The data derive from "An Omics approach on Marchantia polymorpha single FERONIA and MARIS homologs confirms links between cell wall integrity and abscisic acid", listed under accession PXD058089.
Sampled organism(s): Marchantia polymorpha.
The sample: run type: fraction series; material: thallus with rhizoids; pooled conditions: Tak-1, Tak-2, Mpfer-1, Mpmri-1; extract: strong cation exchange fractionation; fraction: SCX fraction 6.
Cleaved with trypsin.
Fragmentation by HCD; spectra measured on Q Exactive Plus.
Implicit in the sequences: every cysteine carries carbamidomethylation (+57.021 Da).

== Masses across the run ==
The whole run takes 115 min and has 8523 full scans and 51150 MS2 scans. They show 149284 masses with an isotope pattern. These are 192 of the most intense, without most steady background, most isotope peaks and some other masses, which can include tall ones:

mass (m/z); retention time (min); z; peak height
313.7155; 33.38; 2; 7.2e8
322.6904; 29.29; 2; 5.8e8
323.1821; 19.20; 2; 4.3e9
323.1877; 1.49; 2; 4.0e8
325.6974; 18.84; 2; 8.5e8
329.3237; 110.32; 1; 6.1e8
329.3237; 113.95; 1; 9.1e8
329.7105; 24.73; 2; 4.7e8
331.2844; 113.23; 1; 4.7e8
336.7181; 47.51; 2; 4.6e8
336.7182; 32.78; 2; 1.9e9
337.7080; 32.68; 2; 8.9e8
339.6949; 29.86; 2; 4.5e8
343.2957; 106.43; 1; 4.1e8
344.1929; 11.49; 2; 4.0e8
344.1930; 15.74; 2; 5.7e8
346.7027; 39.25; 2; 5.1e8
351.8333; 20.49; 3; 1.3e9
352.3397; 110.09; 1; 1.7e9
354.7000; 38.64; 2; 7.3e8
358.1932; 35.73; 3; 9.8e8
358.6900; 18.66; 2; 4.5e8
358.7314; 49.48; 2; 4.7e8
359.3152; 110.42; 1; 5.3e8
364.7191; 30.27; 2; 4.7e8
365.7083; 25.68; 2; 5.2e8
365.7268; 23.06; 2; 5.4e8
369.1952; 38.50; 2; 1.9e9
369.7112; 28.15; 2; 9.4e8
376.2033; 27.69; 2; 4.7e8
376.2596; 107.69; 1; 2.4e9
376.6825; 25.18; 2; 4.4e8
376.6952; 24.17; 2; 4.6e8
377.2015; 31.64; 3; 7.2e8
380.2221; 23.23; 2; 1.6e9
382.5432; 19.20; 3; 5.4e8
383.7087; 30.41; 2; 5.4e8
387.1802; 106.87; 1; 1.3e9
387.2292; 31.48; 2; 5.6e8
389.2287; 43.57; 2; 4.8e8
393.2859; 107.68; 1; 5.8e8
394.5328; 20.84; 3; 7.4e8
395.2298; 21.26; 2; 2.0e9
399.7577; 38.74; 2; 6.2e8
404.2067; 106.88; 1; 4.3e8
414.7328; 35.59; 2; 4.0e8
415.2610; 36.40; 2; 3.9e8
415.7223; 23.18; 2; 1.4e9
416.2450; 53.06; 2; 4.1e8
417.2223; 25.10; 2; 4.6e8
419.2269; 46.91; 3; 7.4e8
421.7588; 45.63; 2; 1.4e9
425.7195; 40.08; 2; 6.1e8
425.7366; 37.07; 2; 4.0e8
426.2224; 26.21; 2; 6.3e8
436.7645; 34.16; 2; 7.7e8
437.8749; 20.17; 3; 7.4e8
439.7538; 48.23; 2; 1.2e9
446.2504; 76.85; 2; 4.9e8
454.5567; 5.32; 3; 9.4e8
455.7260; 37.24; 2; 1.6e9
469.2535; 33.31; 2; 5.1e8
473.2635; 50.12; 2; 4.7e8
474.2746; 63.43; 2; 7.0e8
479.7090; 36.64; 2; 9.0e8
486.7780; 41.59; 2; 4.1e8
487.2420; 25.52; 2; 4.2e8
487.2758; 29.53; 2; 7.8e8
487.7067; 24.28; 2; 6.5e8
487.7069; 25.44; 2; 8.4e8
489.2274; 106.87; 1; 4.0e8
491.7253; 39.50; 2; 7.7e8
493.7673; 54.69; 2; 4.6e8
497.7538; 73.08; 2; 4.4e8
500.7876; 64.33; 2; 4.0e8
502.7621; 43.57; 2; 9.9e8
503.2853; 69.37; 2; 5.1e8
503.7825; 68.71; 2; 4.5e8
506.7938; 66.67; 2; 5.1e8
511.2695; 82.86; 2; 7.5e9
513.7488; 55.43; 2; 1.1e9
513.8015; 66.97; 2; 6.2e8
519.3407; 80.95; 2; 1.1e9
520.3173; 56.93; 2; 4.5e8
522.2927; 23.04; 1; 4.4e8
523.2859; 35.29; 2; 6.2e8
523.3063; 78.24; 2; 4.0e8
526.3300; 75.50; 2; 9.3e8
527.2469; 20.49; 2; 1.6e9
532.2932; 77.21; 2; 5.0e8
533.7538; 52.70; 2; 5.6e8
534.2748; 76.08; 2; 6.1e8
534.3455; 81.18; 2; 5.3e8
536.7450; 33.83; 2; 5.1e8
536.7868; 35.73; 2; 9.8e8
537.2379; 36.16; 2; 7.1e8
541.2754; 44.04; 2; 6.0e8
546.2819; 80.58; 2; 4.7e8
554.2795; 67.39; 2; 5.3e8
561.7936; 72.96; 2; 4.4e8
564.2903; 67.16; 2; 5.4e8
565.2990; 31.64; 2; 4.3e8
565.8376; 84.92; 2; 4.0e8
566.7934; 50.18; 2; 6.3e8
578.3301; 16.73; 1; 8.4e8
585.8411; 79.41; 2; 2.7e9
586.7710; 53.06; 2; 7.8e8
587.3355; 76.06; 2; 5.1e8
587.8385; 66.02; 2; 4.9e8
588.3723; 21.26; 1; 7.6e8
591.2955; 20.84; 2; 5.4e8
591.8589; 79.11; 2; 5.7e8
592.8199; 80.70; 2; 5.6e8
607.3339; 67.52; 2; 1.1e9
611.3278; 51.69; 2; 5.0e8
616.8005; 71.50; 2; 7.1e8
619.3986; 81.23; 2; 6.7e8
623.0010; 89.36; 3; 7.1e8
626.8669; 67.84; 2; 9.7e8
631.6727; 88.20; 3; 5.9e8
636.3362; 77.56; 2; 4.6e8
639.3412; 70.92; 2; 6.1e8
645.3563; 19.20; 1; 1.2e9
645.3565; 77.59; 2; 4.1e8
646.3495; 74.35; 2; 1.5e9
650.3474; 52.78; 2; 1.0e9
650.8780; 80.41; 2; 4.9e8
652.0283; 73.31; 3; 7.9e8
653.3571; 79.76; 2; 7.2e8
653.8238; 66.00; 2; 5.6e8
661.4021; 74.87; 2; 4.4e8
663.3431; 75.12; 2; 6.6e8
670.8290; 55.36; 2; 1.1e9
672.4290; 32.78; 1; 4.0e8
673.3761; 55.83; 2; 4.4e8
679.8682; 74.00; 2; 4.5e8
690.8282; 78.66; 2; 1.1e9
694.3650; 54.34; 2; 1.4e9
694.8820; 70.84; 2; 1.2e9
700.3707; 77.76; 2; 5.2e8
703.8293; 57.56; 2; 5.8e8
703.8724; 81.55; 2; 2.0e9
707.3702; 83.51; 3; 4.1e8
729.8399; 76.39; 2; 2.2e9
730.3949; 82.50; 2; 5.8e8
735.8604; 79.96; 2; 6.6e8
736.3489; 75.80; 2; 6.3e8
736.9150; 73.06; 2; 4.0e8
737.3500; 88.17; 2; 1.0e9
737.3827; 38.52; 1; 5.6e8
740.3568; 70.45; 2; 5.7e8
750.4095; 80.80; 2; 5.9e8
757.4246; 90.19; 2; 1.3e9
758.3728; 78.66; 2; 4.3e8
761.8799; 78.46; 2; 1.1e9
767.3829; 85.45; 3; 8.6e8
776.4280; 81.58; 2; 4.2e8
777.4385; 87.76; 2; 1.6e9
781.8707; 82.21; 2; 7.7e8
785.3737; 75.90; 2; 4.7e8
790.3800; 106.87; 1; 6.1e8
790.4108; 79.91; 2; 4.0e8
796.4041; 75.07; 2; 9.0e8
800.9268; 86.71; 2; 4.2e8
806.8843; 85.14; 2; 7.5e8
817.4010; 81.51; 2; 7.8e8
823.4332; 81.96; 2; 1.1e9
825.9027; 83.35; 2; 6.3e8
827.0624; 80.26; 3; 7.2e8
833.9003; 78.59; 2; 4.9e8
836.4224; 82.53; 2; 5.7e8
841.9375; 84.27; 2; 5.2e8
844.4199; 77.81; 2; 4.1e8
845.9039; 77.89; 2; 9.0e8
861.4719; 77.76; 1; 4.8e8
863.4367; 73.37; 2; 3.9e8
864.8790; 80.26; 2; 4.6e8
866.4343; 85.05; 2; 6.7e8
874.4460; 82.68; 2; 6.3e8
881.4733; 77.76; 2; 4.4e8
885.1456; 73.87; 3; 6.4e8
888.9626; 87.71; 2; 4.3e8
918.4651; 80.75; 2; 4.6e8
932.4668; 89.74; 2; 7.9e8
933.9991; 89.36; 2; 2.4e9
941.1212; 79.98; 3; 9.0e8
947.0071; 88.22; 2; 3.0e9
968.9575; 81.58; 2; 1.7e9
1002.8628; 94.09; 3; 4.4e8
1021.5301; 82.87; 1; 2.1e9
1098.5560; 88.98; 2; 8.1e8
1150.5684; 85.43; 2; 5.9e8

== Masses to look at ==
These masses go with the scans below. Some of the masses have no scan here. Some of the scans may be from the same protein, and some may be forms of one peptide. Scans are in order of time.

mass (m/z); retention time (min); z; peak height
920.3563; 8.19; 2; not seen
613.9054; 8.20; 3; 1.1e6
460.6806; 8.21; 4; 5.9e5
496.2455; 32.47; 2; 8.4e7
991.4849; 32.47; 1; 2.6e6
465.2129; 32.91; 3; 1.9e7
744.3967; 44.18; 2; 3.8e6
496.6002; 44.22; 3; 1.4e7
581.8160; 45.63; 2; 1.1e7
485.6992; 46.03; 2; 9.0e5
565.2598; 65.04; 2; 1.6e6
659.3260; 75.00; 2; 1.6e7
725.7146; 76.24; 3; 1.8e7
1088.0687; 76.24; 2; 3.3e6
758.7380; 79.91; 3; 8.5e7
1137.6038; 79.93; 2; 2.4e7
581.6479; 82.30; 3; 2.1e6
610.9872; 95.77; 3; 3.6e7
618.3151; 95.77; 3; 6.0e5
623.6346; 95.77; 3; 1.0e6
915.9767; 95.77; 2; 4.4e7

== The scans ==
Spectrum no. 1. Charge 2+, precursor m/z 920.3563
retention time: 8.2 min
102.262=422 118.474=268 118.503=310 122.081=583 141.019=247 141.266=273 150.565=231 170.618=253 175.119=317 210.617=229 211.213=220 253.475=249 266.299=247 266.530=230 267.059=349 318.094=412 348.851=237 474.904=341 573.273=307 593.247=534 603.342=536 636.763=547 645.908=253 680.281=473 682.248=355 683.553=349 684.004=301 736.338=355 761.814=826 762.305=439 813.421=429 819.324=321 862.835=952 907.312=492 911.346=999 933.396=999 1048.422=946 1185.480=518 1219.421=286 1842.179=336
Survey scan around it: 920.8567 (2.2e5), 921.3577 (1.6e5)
Potential peptides: {"DSDYSSHDGSESSSHSR": "99%"}
Source protein: mitogen-activated protein kinase kinase kinase (AXG93_868s1470, A0A176VK30)
Explained peaks:
175.119	y1
318.094	b3
573.273	y5
593.247	y11^2
636.763	y12^2
680.281	y13^2
761.814	y14^2
819.324	y15^2
862.835	y16^2
907.312	b8
911.346	parent-H2O^2
933.396	y9
1048.422	y10
1185.480	y11

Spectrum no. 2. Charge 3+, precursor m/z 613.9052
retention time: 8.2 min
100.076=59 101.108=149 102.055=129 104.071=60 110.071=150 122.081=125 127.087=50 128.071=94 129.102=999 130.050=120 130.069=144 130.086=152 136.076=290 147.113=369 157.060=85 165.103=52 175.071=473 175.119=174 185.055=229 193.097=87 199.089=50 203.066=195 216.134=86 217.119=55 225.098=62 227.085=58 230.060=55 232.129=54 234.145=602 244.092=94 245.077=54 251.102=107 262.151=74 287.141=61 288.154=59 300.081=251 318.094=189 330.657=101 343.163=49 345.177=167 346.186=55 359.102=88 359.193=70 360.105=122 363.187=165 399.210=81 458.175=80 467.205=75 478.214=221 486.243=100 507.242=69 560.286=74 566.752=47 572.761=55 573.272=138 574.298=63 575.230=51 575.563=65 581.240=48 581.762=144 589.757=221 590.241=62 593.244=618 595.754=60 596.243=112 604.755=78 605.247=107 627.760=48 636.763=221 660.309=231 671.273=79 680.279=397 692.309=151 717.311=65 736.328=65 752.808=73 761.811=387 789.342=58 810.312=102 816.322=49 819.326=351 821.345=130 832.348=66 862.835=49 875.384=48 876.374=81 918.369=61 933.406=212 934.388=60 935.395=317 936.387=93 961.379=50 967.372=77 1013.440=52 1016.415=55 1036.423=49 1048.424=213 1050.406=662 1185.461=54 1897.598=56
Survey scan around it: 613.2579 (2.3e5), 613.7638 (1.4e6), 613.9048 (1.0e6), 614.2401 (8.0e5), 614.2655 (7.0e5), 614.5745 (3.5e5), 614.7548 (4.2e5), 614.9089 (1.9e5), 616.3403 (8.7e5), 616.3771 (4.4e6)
The same neutral mass as scan 1, at another charge and at about the same time. Shared peaks include that scan's y9, y10, y11^2, y12^2, y13^2, y14^2, y15^2 and y16^2.
Potential peptides: {"DSDYSSHDGSESSSHSR": "99%"}
Source protein: mitogen-activated protein kinase kinase kinase (AXG93_868s1470, A0A176VK30)
Explained peaks:
102.055	imm(E)
110.071	imm(H)
136.076	imm(Y)
175.071	a2
175.119	y1
185.055	b2-H2O
203.066	b2
225.098	internal SH
251.102	internal YS
262.151	y2
287.141	y5^2
300.081	b3-H2O
318.094	b3
330.657	y6^2
399.210	y3
467.205	y9^2
486.243	y4
573.272	y5
575.563	y16^3
593.244	y11^2
627.760	y12-H2O^2
636.763	y12^2
660.309	y6
671.273	y13-H2O^2
680.279	y13^2
752.808	y14-H2O^2
761.811	y14^2
789.342	y7
810.312	y15-H2O^2
819.326	y15^2
862.835	y16^2
876.374	y8
933.406	y9
1048.424	y10

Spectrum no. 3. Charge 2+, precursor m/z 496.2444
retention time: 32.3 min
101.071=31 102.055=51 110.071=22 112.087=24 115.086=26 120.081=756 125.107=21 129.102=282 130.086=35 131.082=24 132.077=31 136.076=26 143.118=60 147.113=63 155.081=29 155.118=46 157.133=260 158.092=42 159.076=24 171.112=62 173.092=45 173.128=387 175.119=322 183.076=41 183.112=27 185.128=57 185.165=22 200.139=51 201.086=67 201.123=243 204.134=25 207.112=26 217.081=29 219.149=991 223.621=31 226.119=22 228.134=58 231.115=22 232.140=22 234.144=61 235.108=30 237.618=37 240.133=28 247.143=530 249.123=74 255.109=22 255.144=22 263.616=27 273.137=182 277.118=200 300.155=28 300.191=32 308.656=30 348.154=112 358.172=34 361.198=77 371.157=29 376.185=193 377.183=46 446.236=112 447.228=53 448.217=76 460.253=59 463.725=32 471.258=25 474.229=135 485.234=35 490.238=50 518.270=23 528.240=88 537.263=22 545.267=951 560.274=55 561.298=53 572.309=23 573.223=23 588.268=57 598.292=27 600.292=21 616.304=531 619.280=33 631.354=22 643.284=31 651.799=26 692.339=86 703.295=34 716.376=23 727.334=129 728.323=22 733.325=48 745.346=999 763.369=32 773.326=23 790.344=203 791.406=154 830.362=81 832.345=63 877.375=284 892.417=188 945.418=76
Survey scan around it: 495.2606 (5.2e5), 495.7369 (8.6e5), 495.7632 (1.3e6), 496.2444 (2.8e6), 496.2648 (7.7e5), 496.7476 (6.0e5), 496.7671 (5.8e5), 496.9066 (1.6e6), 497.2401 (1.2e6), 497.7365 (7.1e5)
Potential peptides: {"VFEAPGSER": "99%"}
Source protein: monodehydroascorbate reductase (NADH) (Mp_7g06510, A0AAF6BWS7)
Explained peaks:
102.055	imm(E)
112.087	imm(R-NH3)
120.081	imm(F)
155.081	internal PG
158.092	y1-NH3
173.092	internal EA-CO
175.119	y1
183.076	internal EA-H2O
201.086	internal EA
217.081	internal SE
219.149	a2
226.119	internal APG
247.143	b2
249.123	internal FE-CO
273.137	y5^2
277.118	internal FE
308.656	y6^2
348.154	internal FEA
358.172	b3-H2O
371.157	internal PGSE
376.185	b3
447.228	b4
448.217	y4
528.240	y5-NH3
545.267	y5
598.292	y6-H2O
616.304	y6
727.334	y7-H2O
728.323	y7-NH3
745.346	y7
892.417	y8

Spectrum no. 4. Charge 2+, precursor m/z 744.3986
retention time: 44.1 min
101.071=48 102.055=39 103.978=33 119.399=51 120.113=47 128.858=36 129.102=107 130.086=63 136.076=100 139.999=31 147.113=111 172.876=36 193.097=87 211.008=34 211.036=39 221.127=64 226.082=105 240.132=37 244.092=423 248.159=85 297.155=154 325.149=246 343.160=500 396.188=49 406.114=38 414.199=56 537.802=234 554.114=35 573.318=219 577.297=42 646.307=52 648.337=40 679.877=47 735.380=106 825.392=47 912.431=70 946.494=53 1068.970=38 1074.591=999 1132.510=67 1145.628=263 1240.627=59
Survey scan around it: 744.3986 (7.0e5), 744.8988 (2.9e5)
Potential peptides: {"ENVAPYERPALTK": "99%"}
Source protein: monodehydroascorbate reductase (NADH) (Mp_7g06510, A0AAF6BWS7)
Explained peaks:
102.055	a1
129.102	y1-H2O
130.086	y1-NH3
136.076	imm(Y)
147.113	y1
226.082	b2-H2O
244.092	b2
248.159	y2
325.149	b3-H2O
343.160	b3
396.188	b4-H2O
414.199	b4
537.802	y9^2
573.318	y10^2
679.877	y12^2
1074.591	y9
1145.628	y10
1240.627	b11

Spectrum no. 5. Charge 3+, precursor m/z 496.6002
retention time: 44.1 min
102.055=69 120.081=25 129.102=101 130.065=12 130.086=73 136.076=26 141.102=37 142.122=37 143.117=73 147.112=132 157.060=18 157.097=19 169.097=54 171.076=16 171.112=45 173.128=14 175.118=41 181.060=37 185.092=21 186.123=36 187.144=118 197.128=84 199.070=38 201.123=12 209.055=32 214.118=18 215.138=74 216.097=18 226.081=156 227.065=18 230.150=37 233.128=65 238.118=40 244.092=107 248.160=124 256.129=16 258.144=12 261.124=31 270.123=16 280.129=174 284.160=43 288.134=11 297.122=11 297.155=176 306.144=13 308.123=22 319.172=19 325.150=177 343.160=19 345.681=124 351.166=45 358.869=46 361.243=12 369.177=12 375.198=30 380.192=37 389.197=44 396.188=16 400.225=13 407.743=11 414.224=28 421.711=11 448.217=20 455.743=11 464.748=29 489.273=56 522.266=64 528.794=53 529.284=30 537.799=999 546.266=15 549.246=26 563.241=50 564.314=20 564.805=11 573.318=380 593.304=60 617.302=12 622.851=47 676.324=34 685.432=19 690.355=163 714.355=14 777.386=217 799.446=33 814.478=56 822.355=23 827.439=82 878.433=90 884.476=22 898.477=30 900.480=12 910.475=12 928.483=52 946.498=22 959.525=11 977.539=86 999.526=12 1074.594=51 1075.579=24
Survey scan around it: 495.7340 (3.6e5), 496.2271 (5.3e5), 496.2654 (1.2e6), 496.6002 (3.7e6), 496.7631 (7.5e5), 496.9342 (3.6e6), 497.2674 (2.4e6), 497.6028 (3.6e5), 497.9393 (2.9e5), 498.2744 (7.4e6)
The same neutral mass as scan 4, at another charge and at about the same time. The peaks in common include that scan's b2, b3, y1, y2, y9, y9^2 and y10^2.
Potential peptides: {"ENVAPYERPALTK": "99%"}
Source protein: monodehydroascorbate reductase (NADH) (Mp_7g06510, A0AAF6BWS7)
Explained peaks:
102.055	a1
129.102	y1-H2O
130.086	y1-NH3
136.076	imm(Y)
141.102	internal AP-CO
143.117	internal VA-CO
147.112	y1
169.097	internal AP
171.112	internal VA
186.123	internal NV-CO
187.144	internal LT-CO
197.128	internal LT-H2O
214.118	internal NV
215.138	internal LT
216.097	a2
226.081	b2-H2O
227.065	b2-NH3
230.150	y2-H2O
233.128	internal PY-CO
244.092	b2
248.160	y2
261.124	internal PY
325.150	b3-H2O
343.160	b3
361.243	y3
396.188	b4-H2O
407.743	y7^2
489.273	y8^2
528.794	y9-H2O^2
529.284	y9-NH3^2
537.799	y9^2
546.266	internal PYER
564.314	y10-H2O^2
564.805	y10-NH3^2
573.318	y10^2
622.851	y11^2
685.432	y6
714.355	internal PYERPA
814.478	y7
959.525	y8-H2O
977.539	y8
1074.594	y9

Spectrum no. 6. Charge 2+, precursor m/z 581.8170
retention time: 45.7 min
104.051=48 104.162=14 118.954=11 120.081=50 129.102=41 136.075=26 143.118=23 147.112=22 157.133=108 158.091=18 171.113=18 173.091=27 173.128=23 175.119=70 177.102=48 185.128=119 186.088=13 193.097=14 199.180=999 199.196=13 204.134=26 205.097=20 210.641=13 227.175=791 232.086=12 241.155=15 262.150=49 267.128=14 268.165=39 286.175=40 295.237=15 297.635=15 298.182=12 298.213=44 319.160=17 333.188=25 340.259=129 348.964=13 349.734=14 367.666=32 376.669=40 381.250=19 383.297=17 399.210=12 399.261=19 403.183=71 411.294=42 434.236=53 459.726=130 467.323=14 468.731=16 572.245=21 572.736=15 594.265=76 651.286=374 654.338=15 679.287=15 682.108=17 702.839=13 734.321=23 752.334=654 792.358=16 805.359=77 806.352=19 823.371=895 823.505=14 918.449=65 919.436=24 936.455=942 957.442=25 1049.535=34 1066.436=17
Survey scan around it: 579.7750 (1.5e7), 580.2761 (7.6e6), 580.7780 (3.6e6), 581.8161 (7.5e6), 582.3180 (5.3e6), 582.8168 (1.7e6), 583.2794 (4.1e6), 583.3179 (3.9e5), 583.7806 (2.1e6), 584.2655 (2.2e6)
Potential peptides: {"LIIATGCTASR": "99%"}
Source protein: monodehydroascorbate reductase (NADH) (Mp_7g06510, A0AAF6BWS7)
Explained peaks:
157.133	internal IA-CO
158.091	y1-NH3
173.091	internal AT
175.119	y1
185.128	internal IA
199.180	a2
227.175	b2
262.150	y2
268.165	internal IAT-H2O
286.175	internal IAT
297.635	y5^2
298.213	internal IIA
333.188	y3
340.259	b3
367.666	y7-H2O^2
376.669	y7^2
399.261	internal IIAT
403.183	y8-H2O^2
411.294	b4
434.236	y4
459.726	y9-H2O^2
468.731	y9^2
594.265	y5
651.286	y6
734.321	y7-H2O
752.334	y7
805.359	y8-H2O
806.352	y8-NH3
823.371	y8
918.449	y9-H2O
919.436	y9-NH3
936.455	y9
1049.535	y10

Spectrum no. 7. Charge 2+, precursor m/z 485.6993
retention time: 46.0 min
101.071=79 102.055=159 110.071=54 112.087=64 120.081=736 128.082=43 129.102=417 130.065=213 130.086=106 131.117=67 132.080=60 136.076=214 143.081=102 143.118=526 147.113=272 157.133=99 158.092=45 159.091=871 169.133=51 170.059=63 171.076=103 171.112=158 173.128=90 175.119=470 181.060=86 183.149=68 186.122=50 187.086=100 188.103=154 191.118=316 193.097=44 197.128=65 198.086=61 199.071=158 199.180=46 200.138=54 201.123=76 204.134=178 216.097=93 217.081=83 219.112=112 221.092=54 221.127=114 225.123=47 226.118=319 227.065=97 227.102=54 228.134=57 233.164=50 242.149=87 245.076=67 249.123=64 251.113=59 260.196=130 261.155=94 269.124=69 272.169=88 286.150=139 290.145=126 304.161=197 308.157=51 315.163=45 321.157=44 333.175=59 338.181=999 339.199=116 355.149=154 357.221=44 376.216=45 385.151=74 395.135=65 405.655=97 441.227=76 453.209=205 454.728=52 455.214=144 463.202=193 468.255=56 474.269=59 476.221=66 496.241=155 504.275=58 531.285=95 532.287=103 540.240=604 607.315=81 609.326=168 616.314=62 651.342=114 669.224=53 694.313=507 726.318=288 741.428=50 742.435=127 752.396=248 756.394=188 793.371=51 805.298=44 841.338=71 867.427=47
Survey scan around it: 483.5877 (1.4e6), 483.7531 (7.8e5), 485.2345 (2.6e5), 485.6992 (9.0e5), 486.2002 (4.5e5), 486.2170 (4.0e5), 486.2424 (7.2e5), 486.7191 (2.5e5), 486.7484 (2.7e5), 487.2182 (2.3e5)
Potential peptides: {"EDWSDYR": "99%"}
Source protein: mitogen-activated protein kinase kinase kinase (AXG93_868s1470, A0A176VK30)
Explained peaks:
102.055	a1
112.087	imm(R-NH3)
136.076	imm(Y)
158.092	y1-NH3
159.091	imm(W)
175.119	y1
217.081	a2
227.065	b2-H2O
245.076	b2
321.157	y2-NH3
338.181	y2
355.149	y5-NH3^2
453.209	y3
540.240	y4
726.318	y5
841.338	y6
Apparently also in the isolation window: NTFLYEGK [z=2] - y1 147.113, y2 204.134, b2 216.097, y3 333.175, y4 496.241, y5 609.326, y6 756.394

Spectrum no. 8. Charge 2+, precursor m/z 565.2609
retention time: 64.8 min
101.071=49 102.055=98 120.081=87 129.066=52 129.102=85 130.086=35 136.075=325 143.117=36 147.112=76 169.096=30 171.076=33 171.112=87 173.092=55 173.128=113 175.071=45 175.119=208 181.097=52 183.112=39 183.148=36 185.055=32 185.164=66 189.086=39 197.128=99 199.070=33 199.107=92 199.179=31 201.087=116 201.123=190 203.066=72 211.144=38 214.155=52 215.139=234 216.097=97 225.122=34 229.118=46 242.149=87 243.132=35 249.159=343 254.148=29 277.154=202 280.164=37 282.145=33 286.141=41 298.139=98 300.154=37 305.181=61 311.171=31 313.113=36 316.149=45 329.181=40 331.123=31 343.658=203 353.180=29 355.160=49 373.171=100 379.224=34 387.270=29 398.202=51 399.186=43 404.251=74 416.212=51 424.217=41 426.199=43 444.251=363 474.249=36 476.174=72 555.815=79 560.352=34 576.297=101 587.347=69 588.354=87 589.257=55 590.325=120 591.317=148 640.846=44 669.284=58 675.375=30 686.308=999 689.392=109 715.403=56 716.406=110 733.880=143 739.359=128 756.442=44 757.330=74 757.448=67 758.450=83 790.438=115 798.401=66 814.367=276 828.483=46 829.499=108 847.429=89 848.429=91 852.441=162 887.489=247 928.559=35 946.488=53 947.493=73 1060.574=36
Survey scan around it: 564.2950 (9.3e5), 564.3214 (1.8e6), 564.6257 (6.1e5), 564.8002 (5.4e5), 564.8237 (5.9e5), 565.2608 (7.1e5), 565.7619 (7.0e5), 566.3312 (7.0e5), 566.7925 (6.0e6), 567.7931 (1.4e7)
Potential peptides: no reliable match

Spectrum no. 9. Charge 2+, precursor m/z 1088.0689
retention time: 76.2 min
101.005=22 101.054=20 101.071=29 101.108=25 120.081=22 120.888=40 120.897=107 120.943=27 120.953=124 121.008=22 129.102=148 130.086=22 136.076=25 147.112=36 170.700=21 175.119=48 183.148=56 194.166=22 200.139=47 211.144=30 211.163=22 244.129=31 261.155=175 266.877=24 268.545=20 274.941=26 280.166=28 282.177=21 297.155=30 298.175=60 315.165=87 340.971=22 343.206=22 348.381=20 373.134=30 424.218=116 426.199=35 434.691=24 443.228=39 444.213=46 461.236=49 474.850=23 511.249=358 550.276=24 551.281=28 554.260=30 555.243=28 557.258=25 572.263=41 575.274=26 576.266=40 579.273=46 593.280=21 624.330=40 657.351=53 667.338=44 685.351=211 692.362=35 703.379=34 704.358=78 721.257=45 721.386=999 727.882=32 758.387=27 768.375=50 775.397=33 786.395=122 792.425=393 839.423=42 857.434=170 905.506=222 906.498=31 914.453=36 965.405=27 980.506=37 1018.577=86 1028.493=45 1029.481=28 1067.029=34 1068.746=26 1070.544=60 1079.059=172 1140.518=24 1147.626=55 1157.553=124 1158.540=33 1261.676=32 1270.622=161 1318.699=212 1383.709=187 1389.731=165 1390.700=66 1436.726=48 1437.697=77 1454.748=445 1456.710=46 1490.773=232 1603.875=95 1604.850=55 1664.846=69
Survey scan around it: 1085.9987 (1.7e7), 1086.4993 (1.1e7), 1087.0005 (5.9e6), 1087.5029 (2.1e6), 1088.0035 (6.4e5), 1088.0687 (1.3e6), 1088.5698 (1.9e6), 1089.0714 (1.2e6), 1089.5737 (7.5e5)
Potential peptides: {"KADEQLTAGNEILAPISYNK": "99%"}
Source protein: Ribosomal protein L13a (AXG93_1193s1060, A0A176WL93)
Explained peaks:
101.071	imm(Q)
101.108	a1
129.102	y1-H2O
130.086	y1-NH3
136.076	imm(Y)
147.112	y1
183.148	internal PI-CO
200.139	b2
211.144	internal PI
244.129	y2-NH3
261.155	y2
280.166	internal PIS-H2O
297.155	b3-H2O
298.175	internal PIS
315.165	b3
373.134	internal DEQ
424.218	y3
426.199	b4-H2O
444.213	b4
461.236	internal PISY
511.249	y4
554.260	b5-H2O
555.243	b5-NH3
572.263	b5
579.273	b11^2
624.330	y5
657.351	a6
667.338	b6-H2O
685.351	b6
692.362	b13^2
703.379	y6-H2O
704.358	y6-NH3
721.386	y6
727.882	b14^2
768.375	b7-H2O
775.397	y7-NH3
786.395	b7
792.425	y7
839.423	b8-H2O
857.434	b8
905.506	y8
914.453	b9
1018.577	y9
1028.493	b10
1079.059	parent-H2O^2
1140.518	b11-NH3
1147.626	y10
1157.553	b11
1261.676	y11
1270.622	b12
1318.699	y12
1383.709	b13
1389.731	y13
1436.726	b14-H2O
1454.748	b14
1490.773	y14
1603.875	y15

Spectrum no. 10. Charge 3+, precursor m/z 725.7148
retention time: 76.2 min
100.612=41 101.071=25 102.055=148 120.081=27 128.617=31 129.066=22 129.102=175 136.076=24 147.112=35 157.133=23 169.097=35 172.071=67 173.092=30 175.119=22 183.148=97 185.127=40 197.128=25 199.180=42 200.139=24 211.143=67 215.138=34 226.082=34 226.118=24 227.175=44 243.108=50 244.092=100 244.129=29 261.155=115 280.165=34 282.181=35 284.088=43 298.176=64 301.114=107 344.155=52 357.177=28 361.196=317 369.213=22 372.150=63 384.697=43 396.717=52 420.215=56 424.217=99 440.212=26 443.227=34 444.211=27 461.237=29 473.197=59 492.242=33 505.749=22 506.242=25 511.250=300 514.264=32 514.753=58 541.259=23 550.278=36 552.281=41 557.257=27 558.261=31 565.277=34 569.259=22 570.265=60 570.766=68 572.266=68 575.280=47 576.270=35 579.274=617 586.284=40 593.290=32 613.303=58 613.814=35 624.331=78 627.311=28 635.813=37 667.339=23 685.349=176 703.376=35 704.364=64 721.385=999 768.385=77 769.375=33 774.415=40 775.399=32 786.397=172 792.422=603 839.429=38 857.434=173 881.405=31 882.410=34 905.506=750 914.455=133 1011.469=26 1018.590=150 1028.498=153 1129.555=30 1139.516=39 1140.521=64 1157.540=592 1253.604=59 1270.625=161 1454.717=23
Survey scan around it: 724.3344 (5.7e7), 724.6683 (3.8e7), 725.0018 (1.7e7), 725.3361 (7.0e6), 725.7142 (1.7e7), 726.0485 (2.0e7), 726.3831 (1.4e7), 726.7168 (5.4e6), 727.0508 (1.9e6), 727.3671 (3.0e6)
The same neutral mass as scan 9, in a different charge state and at about the same time. The peaks in common include scan 9's y2, y3, y4, y5, y6, y7, y8 and y9.
Potential peptides: {"KADEQLTAGNEILAPISYNK": "99%"}
Source protein: Ribosomal protein L13a (AXG93_1193s1060, A0A176WL93)
Explained peaks:
101.071	imm(Q)
102.055	imm(E)
129.066	internal AG
129.102	y1-H2O
136.076	imm(Y)
147.112	y1
157.133	internal LA-CO
169.097	internal AP
172.071	internal GN
173.092	internal TA
183.148	internal PI-CO
185.127	internal LA
197.128	internal LT-H2O
199.180	internal IL-CO
200.139	b2
211.143	internal PI
215.138	internal LT
226.082	internal NE-H2O
227.175	internal IL
243.108	internal AGN
244.092	internal NE
244.129	y2-NH3
261.155	y2
280.165	internal PIS-H2O
282.181	internal LAP
298.176	internal PIS
301.114	internal GNE
344.155	internal TAGN
357.177	internal NEI
361.196	y6^2
369.213	internal APIS
372.150	internal AGNE
384.697	b7-H2O^2
396.717	y7^2
420.215	b8-H2O^2
424.217	y3
444.211	b4
461.237	internal PISY
505.749	b10-H2O^2
506.242	b10-NH3^2
511.250	y4
514.753	b10^2
570.265	b11-H2O^2
570.766	b11-H2O^2 isotope
572.266	b5
575.280	internal PISYN
579.274	b11^2
624.331	y5
635.813	b12^2
667.339	b6-H2O
685.349	b6
703.376	y6-H2O
704.364	y6-NH3
721.385	y6
768.385	b7-H2O
769.375	b7-NH3
774.415	y7-H2O
775.399	y7-NH3
786.397	b7
792.422	y7
839.429	b8-H2O
857.434	b8
905.506	y8
914.455	b9
1011.469	b10-NH3
1018.590	y9
1028.498	b10
1140.521	b11-NH3
1157.540	b11
1253.604	b12-NH3
1270.625	b12

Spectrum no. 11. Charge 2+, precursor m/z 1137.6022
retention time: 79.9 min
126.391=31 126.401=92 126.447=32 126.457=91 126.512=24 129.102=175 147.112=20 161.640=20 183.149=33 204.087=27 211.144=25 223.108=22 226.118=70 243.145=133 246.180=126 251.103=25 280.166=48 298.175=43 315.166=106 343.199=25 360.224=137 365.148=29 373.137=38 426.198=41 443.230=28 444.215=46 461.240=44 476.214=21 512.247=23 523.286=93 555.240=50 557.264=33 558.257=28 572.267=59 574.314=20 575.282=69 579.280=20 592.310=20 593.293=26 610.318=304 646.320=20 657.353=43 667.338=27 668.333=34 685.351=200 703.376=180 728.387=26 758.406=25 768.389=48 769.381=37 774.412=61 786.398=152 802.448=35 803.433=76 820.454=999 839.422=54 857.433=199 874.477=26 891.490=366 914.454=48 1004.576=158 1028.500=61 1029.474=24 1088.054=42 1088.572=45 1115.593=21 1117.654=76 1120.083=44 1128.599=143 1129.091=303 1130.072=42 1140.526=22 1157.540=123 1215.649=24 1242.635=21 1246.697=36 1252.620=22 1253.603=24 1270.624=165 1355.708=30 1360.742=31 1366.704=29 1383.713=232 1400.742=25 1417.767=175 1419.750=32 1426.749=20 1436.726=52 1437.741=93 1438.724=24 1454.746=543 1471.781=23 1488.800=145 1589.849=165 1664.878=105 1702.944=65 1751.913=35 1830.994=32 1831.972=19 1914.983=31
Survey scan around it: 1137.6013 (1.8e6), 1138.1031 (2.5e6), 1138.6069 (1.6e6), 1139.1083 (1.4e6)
Compared with scan 9, the neutral mass is about 99.07 Da heavier. Recurring here: that scan's b8, b9, b10, b11, b11^2, b12, b13 and b14. Shifted by that mass: that scan's y1 to 246.180 (y2 here), y2 to 360.224 (y3 here), y3 to 523.286 (y4 here), y4 to 610.318 (y5 here), y6 to 820.454 (y7 here).
Potential peptides: {"KADEQLTAGNEILAPISYNKV": "99%"}
Source protein: Ribosomal protein L13a (AXG93_1193s1060, A0A176WL93)
Explained peaks:
183.149	internal PI-CO
211.144	internal PI
223.108	internal SY-CO
243.145	internal NK
246.180	y2
251.103	internal SY
280.166	internal PIS-H2O
298.175	internal PIS
315.166	b3
343.199	y3-NH3
360.224	y3
365.148	internal SYN
373.137	internal DEQ
426.198	b4-H2O
461.240	internal PISY
523.286	y4
555.240	b5-NH3
572.267	b5
575.282	internal PISYN
579.280	b11^2
592.310	y5-H2O
593.293	y5-NH3
610.318	y5
657.353	a6
667.338	b6-H2O
685.351	b6
703.376	internal PISYNK
758.406	a7
768.389	b7-H2O
786.398	b7
802.448	y7-H2O
803.433	y7-NH3
820.454	y7
839.422	b8-H2O
857.433	b8
891.490	y8
914.454	b9
1004.576	y9
1028.500	b10
1117.654	y10
1128.599	parent-H2O^2
1129.091	parent-NH3^2
1157.540	b11
1242.635	a12
1246.697	y11
1252.620	b12-H2O
1253.603	b12-NH3
1270.624	b12
1355.708	a13
1360.742	y12
1383.713	b13
1400.742	y13-NH3
1417.767	y13
1426.749	a14
1436.726	b14-H2O
1454.746	b14
1471.781	y14-NH3
1488.800	y14
1589.849	y15
1664.878	b16
1702.944	y16
1751.913	b17
1830.994	y17
1914.983	b18

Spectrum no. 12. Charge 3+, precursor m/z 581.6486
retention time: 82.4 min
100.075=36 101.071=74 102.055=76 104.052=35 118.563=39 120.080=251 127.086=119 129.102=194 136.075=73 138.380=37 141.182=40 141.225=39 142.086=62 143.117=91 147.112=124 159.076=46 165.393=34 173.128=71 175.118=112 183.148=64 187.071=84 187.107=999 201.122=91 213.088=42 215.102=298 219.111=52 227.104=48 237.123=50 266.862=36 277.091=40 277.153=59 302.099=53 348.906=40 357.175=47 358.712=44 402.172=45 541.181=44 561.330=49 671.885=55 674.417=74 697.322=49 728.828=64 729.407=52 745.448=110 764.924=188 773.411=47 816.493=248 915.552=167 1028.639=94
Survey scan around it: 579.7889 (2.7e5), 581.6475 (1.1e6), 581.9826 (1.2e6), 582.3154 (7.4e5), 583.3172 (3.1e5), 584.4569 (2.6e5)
Potential peptides: {"DVADADQLVAALQSAKK": "99%"}
Source protein: monodehydroascorbate reductase (NADH) (Mp_7g06510, A0AAF6BWS7)
Explained peaks:
101.071	imm(Q)
129.102	y1-H2O
147.112	y1
159.076	internal SA
187.071	internal AD
187.107	a2
215.102	b2
302.099	internal DAD
357.175	internal DQL
561.330	y5
671.885	y13^2
674.417	y6
729.407	y14^2
745.448	y7
764.924	y15^2
816.493	y8
915.552	y9
1028.639	y10

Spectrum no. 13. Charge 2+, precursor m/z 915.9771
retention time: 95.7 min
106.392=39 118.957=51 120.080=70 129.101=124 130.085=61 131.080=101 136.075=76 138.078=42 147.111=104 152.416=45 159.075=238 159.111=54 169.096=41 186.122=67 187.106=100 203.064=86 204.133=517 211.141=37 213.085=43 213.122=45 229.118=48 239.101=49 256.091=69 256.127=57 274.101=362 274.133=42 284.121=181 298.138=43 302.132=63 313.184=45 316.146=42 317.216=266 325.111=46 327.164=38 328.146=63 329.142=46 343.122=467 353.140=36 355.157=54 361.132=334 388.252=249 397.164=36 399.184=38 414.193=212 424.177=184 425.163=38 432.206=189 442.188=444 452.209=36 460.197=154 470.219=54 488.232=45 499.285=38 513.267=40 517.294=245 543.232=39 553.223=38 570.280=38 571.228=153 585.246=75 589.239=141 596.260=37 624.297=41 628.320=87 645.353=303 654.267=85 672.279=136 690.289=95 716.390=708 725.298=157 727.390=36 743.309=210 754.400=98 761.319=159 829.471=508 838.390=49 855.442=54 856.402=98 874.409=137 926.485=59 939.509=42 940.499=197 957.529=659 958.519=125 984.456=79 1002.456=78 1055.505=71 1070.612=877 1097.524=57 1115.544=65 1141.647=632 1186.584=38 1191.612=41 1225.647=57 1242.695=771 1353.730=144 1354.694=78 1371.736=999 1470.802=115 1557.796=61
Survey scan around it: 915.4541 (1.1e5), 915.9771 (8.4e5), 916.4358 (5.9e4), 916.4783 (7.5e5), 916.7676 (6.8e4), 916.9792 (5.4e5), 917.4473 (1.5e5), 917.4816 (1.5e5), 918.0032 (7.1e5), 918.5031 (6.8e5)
Potential peptides: {"SADSVETALQIAQEALGK": "99%"}
Source protein: monodehydroascorbate reductase (NADH) (Mp_7g06510, A0AAF6BWS7)
Explained peaks:
129.101	y1-H2O
130.085	y1-NH3
131.080	a2
147.111	y1
159.075	b2
186.122	y2-H2O
187.106	y2-NH3
203.064	internal DS
204.133	y2
229.118	internal VE
256.091	b3-H2O
274.101	b3
284.121	internal DSV-H2O
298.138	internal SVE-H2O
302.132	internal DSV
313.184	internal ALQ
316.146	internal SVE
317.216	y3
329.142	internal AQE
343.122	b4-H2O
361.132	b4
388.252	y4
432.206	a5
442.188	b5-H2O
460.197	b5
499.285	y5-H2O
517.294	y5
571.228	b6-H2O
589.239	b6
628.320	y6-NH3
645.353	y6
672.279	b7-H2O
690.289	b7
716.390	y7
727.390	y14-NH3^2
743.309	b8-H2O
761.319	b8
829.471	y8
856.402	b9-H2O
874.409	b9
940.499	y9-NH3
957.529	y9
984.456	b10-H2O
1002.456	b10
1070.612	y10
1115.544	b11
1141.647	y11
1186.584	b12
1242.695	y12
1353.730	y13-H2O
1371.736	y13
1470.802	y14

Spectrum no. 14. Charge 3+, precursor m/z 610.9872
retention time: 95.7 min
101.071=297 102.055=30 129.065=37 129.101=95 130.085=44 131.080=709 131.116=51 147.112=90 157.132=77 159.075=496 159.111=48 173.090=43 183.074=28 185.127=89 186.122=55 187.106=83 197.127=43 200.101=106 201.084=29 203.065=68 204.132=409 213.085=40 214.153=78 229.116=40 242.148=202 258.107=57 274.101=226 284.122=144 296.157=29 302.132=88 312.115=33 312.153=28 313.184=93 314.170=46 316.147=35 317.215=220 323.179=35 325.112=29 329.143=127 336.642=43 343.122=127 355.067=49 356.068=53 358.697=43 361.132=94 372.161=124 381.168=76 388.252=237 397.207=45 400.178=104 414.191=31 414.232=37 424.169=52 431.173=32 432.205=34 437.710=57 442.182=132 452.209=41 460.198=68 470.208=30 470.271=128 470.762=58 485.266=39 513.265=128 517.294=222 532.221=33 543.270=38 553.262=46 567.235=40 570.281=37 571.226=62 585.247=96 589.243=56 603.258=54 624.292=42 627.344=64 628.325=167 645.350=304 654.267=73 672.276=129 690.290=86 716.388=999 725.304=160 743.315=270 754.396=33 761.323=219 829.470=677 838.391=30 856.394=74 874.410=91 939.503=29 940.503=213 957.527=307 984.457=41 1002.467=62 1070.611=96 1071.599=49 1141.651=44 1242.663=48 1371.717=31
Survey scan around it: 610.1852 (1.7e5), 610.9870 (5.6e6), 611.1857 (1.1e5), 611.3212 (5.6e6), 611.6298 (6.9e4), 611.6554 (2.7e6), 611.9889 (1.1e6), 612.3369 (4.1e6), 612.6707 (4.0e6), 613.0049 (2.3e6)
The same neutral mass as scan 13, at another charge and at about the same time. Recurring here: that scan's y4, y5, y6, y7, y8, y9, y10 and y11.
Potential peptides: {"SADSVETALQIAQEALGK": "99%"}
Source protein: monodehydroascorbate reductase (NADH) (Mp_7g06510, A0AAF6BWS7)
Explained peaks:
101.071	imm(Q)
102.055	imm(E)
129.101	y1-H2O
130.085	y1-NH3
131.080	a2
147.112	y1
157.132	internal AL-CO
159.075	b2
159.111	y3^2
173.090	internal TA
183.074	internal EA-H2O
185.127	internal AL
186.122	y2-H2O
187.106	y2-NH3
200.101	internal AQ
201.084	internal EA
203.065	internal DS
204.132	y2
214.153	internal LQ-CO
229.116	internal VE
242.148	internal LQ
258.107	internal QE
274.101	b3
284.122	internal DSV-H2O
302.132	internal DSV
313.184	internal ALQ
314.170	y6-H2O^2
316.147	internal SVE
317.215	y3
323.179	y6^2
329.143	internal AQE
343.122	b4-H2O
358.697	y7^2
361.132	b4
388.252	y4
400.178	internal AQEA
414.232	internal TALQ
431.173	internal DSVE
432.205	a5
460.198	b5
517.294	y5
571.226	b6-H2O
589.243	b6
627.344	y6-H2O
628.325	y6-NH3
645.350	y6
672.276	b7-H2O
690.290	b7
716.388	y7
743.315	b8-H2O
761.323	b8
829.470	y8
856.394	b9-H2O
874.410	b9
940.503	y9-NH3
957.527	y9
984.457	b10-H2O
1002.467	b10
1070.611	y10
1141.651	y11

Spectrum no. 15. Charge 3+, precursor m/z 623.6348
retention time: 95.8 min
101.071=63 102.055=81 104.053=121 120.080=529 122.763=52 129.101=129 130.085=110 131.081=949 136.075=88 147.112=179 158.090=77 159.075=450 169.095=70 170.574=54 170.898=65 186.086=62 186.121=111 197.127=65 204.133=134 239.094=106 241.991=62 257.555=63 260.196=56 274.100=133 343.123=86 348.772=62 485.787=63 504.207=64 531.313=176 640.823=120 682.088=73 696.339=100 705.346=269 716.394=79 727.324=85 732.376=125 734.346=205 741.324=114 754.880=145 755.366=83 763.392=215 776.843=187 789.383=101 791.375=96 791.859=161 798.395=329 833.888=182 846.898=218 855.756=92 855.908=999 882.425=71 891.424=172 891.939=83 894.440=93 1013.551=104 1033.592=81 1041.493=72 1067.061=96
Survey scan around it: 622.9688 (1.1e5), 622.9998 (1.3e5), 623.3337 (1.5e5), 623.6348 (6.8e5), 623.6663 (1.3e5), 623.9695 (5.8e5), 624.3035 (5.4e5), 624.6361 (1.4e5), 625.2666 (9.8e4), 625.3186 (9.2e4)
Potential peptides: {"SADSVETALQIAQEALGK with a calcium ion in place of two protons (+37.947 Da); the site is not settled": "40%", "something unlisted": "60%"}
Source protein: monodehydroascorbate reductase (NADH) (Mp_7g06510, A0AAF6BWS7), if the peptide is right
Explained peaks:
101.071	imm(Q)
102.055	imm(E)
129.101	y1-H2O
130.085	y1-NH3
131.081	a2
147.112	y1
159.075	b2
186.121	y2-H2O
204.133	y2
274.100	b3
343.123	b4-H2O
640.823	y12^2
696.339	y13-H2O^2
705.346	y13^2
754.880	y14^2
789.383	y15-H2O^2
798.395	y15^2
846.898	y16-H2O^2
855.908	y16^2
882.425	y17-H2O^2
891.424	y17^2

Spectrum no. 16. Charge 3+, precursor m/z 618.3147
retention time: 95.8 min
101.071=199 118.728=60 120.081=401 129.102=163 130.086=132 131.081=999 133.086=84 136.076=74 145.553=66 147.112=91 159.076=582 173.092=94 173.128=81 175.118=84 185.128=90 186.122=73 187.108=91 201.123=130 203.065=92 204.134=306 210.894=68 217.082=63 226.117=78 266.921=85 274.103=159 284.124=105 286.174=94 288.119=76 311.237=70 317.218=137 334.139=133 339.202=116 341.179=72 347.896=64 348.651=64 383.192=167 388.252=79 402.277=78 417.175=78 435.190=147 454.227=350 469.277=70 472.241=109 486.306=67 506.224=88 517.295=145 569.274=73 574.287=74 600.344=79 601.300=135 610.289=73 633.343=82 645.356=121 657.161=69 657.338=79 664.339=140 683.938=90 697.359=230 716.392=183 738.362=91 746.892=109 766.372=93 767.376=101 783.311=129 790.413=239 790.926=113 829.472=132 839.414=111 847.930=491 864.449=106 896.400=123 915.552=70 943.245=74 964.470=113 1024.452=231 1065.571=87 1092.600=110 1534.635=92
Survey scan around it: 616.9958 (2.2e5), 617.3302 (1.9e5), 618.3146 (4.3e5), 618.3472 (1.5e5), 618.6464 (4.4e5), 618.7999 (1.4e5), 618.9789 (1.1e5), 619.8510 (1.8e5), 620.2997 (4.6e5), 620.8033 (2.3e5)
Against scan 14, this peptide measures about 21.98 Da heavier. Shared peaks include that scan's y1, y2, y3, y4, y5, y6, y7 and y8. Shifted by that mass: that scan's b8 to 783.311, b9 to 896.400, b10 to 1024.452.
Potential peptides: {"SADSVETALQIAQEALGK with a sodium ion in place of a proton (+21.982 Da); the site is not settled": "90%"}
Source protein: monodehydroascorbate reductase (NADH) (Mp_7g06510, A0AAF6BWS7)
Explained peaks:
101.071	imm(Q)
129.102	y1-H2O
130.086	y1-NH3
131.081	a2
147.112	y1
159.076	b2
173.092	internal TA
185.128	internal AL
186.122	y2-H2O
187.108	y2-NH3
203.065	internal DS
204.134	y2
274.103	b3
286.174	internal TAL
317.218	y3
388.252	y4
517.295	y5
645.356	y6
716.392	y7
783.311	b8
790.413	y15^2
829.472	y8
839.414	y16-NH3^2
847.930	y16^2
896.400	b9
1024.452	b10

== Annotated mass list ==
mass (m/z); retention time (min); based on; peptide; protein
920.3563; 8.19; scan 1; DSDYSSHDGSESSSHSR; mitogen-activated protein kinase kinase kinase (A0A176VK30)
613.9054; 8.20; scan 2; DSDYSSHDGSESSSHSR; mitogen-activated protein kinase kinase kinase (A0A176VK30)
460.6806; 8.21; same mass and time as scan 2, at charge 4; DSDYSSHDGSESSSHSR; mitogen-activated protein kinase kinase kinase (A0A176VK30)
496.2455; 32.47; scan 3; VFEAPGSER; monodehydroascorbate reductase (NADH) (A0AAF6BWS7)
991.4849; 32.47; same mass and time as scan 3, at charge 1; VFEAPGSER; monodehydroascorbate reductase (NADH) (A0AAF6BWS7)
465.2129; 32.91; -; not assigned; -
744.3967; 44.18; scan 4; ENVAPYERPALTK; monodehydroascorbate reductase (NADH) (A0AAF6BWS7)
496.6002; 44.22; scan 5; ENVAPYERPALTK; monodehydroascorbate reductase (NADH) (A0AAF6BWS7)
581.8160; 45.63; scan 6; LIIATGCTASR; monodehydroascorbate reductase (NADH) (A0AAF6BWS7)
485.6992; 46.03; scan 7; EDWSDYR; mitogen-activated protein kinase kinase kinase (A0A176VK30)
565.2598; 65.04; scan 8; not assigned; -
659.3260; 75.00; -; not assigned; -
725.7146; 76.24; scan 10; KADEQLTAGNEILAPISYNK; Ribosomal protein L13a (A0A176WL93)
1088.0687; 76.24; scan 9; KADEQLTAGNEILAPISYNK; Ribosomal protein L13a (A0A176WL93)
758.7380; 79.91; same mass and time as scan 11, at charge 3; KADEQLTAGNEILAPISYNKV; Ribosomal protein L13a (A0A176WL93)
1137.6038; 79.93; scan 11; KADEQLTAGNEILAPISYNKV; Ribosomal protein L13a (A0A176WL93)
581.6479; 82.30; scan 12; DVADADQLVAALQSAKK; monodehydroascorbate reductase (NADH) (A0AAF6BWS7)
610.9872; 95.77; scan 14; SADSVETALQIAQEALGK; monodehydroascorbate reductase (NADH) (A0AAF6BWS7)
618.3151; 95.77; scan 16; SADSVETALQIAQEALGK with a sodium ion in place of a proton (+21.982 Da); the site is not settled; monodehydroascorbate reductase (NADH) (A0AAF6BWS7)
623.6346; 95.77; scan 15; SADSVETALQIAQEALGK plus a calcium ion in place of two protons (+37.947 Da), site not determined (only a guess); monodehydroascorbate reductase (NADH) (A0AAF6BWS7), if the peptide is right
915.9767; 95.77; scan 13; SADSVETALQIAQEALGK; monodehydroascorbate reductase (NADH) (A0AAF6BWS7)

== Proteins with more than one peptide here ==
- Scans 1, 2 and 7: 2 peptides of mitogen-activated protein kinase kinase kinase (AXG93_868s1470, A0A176VK30). These scans cover residues 38-61 of its 875 residues.
- Scans 3, 4, 5, 6, 12, 13, 14 and 16: 5 peptides of monodehydroascorbate reductase (NADH) (Mp_7g06510, A0AAF6BWS7). These scans cover residues 88-100, 168-178, 195-211, 394-402 and 469-486 of its 492 residues. Scan 15 may belong here too.
- Scans 9, 10 and 11: 2 peptides of Ribosomal protein L13a (AXG93_1193s1060, A0A176WL93). These scans cover residues 159-179 of its 179 residues.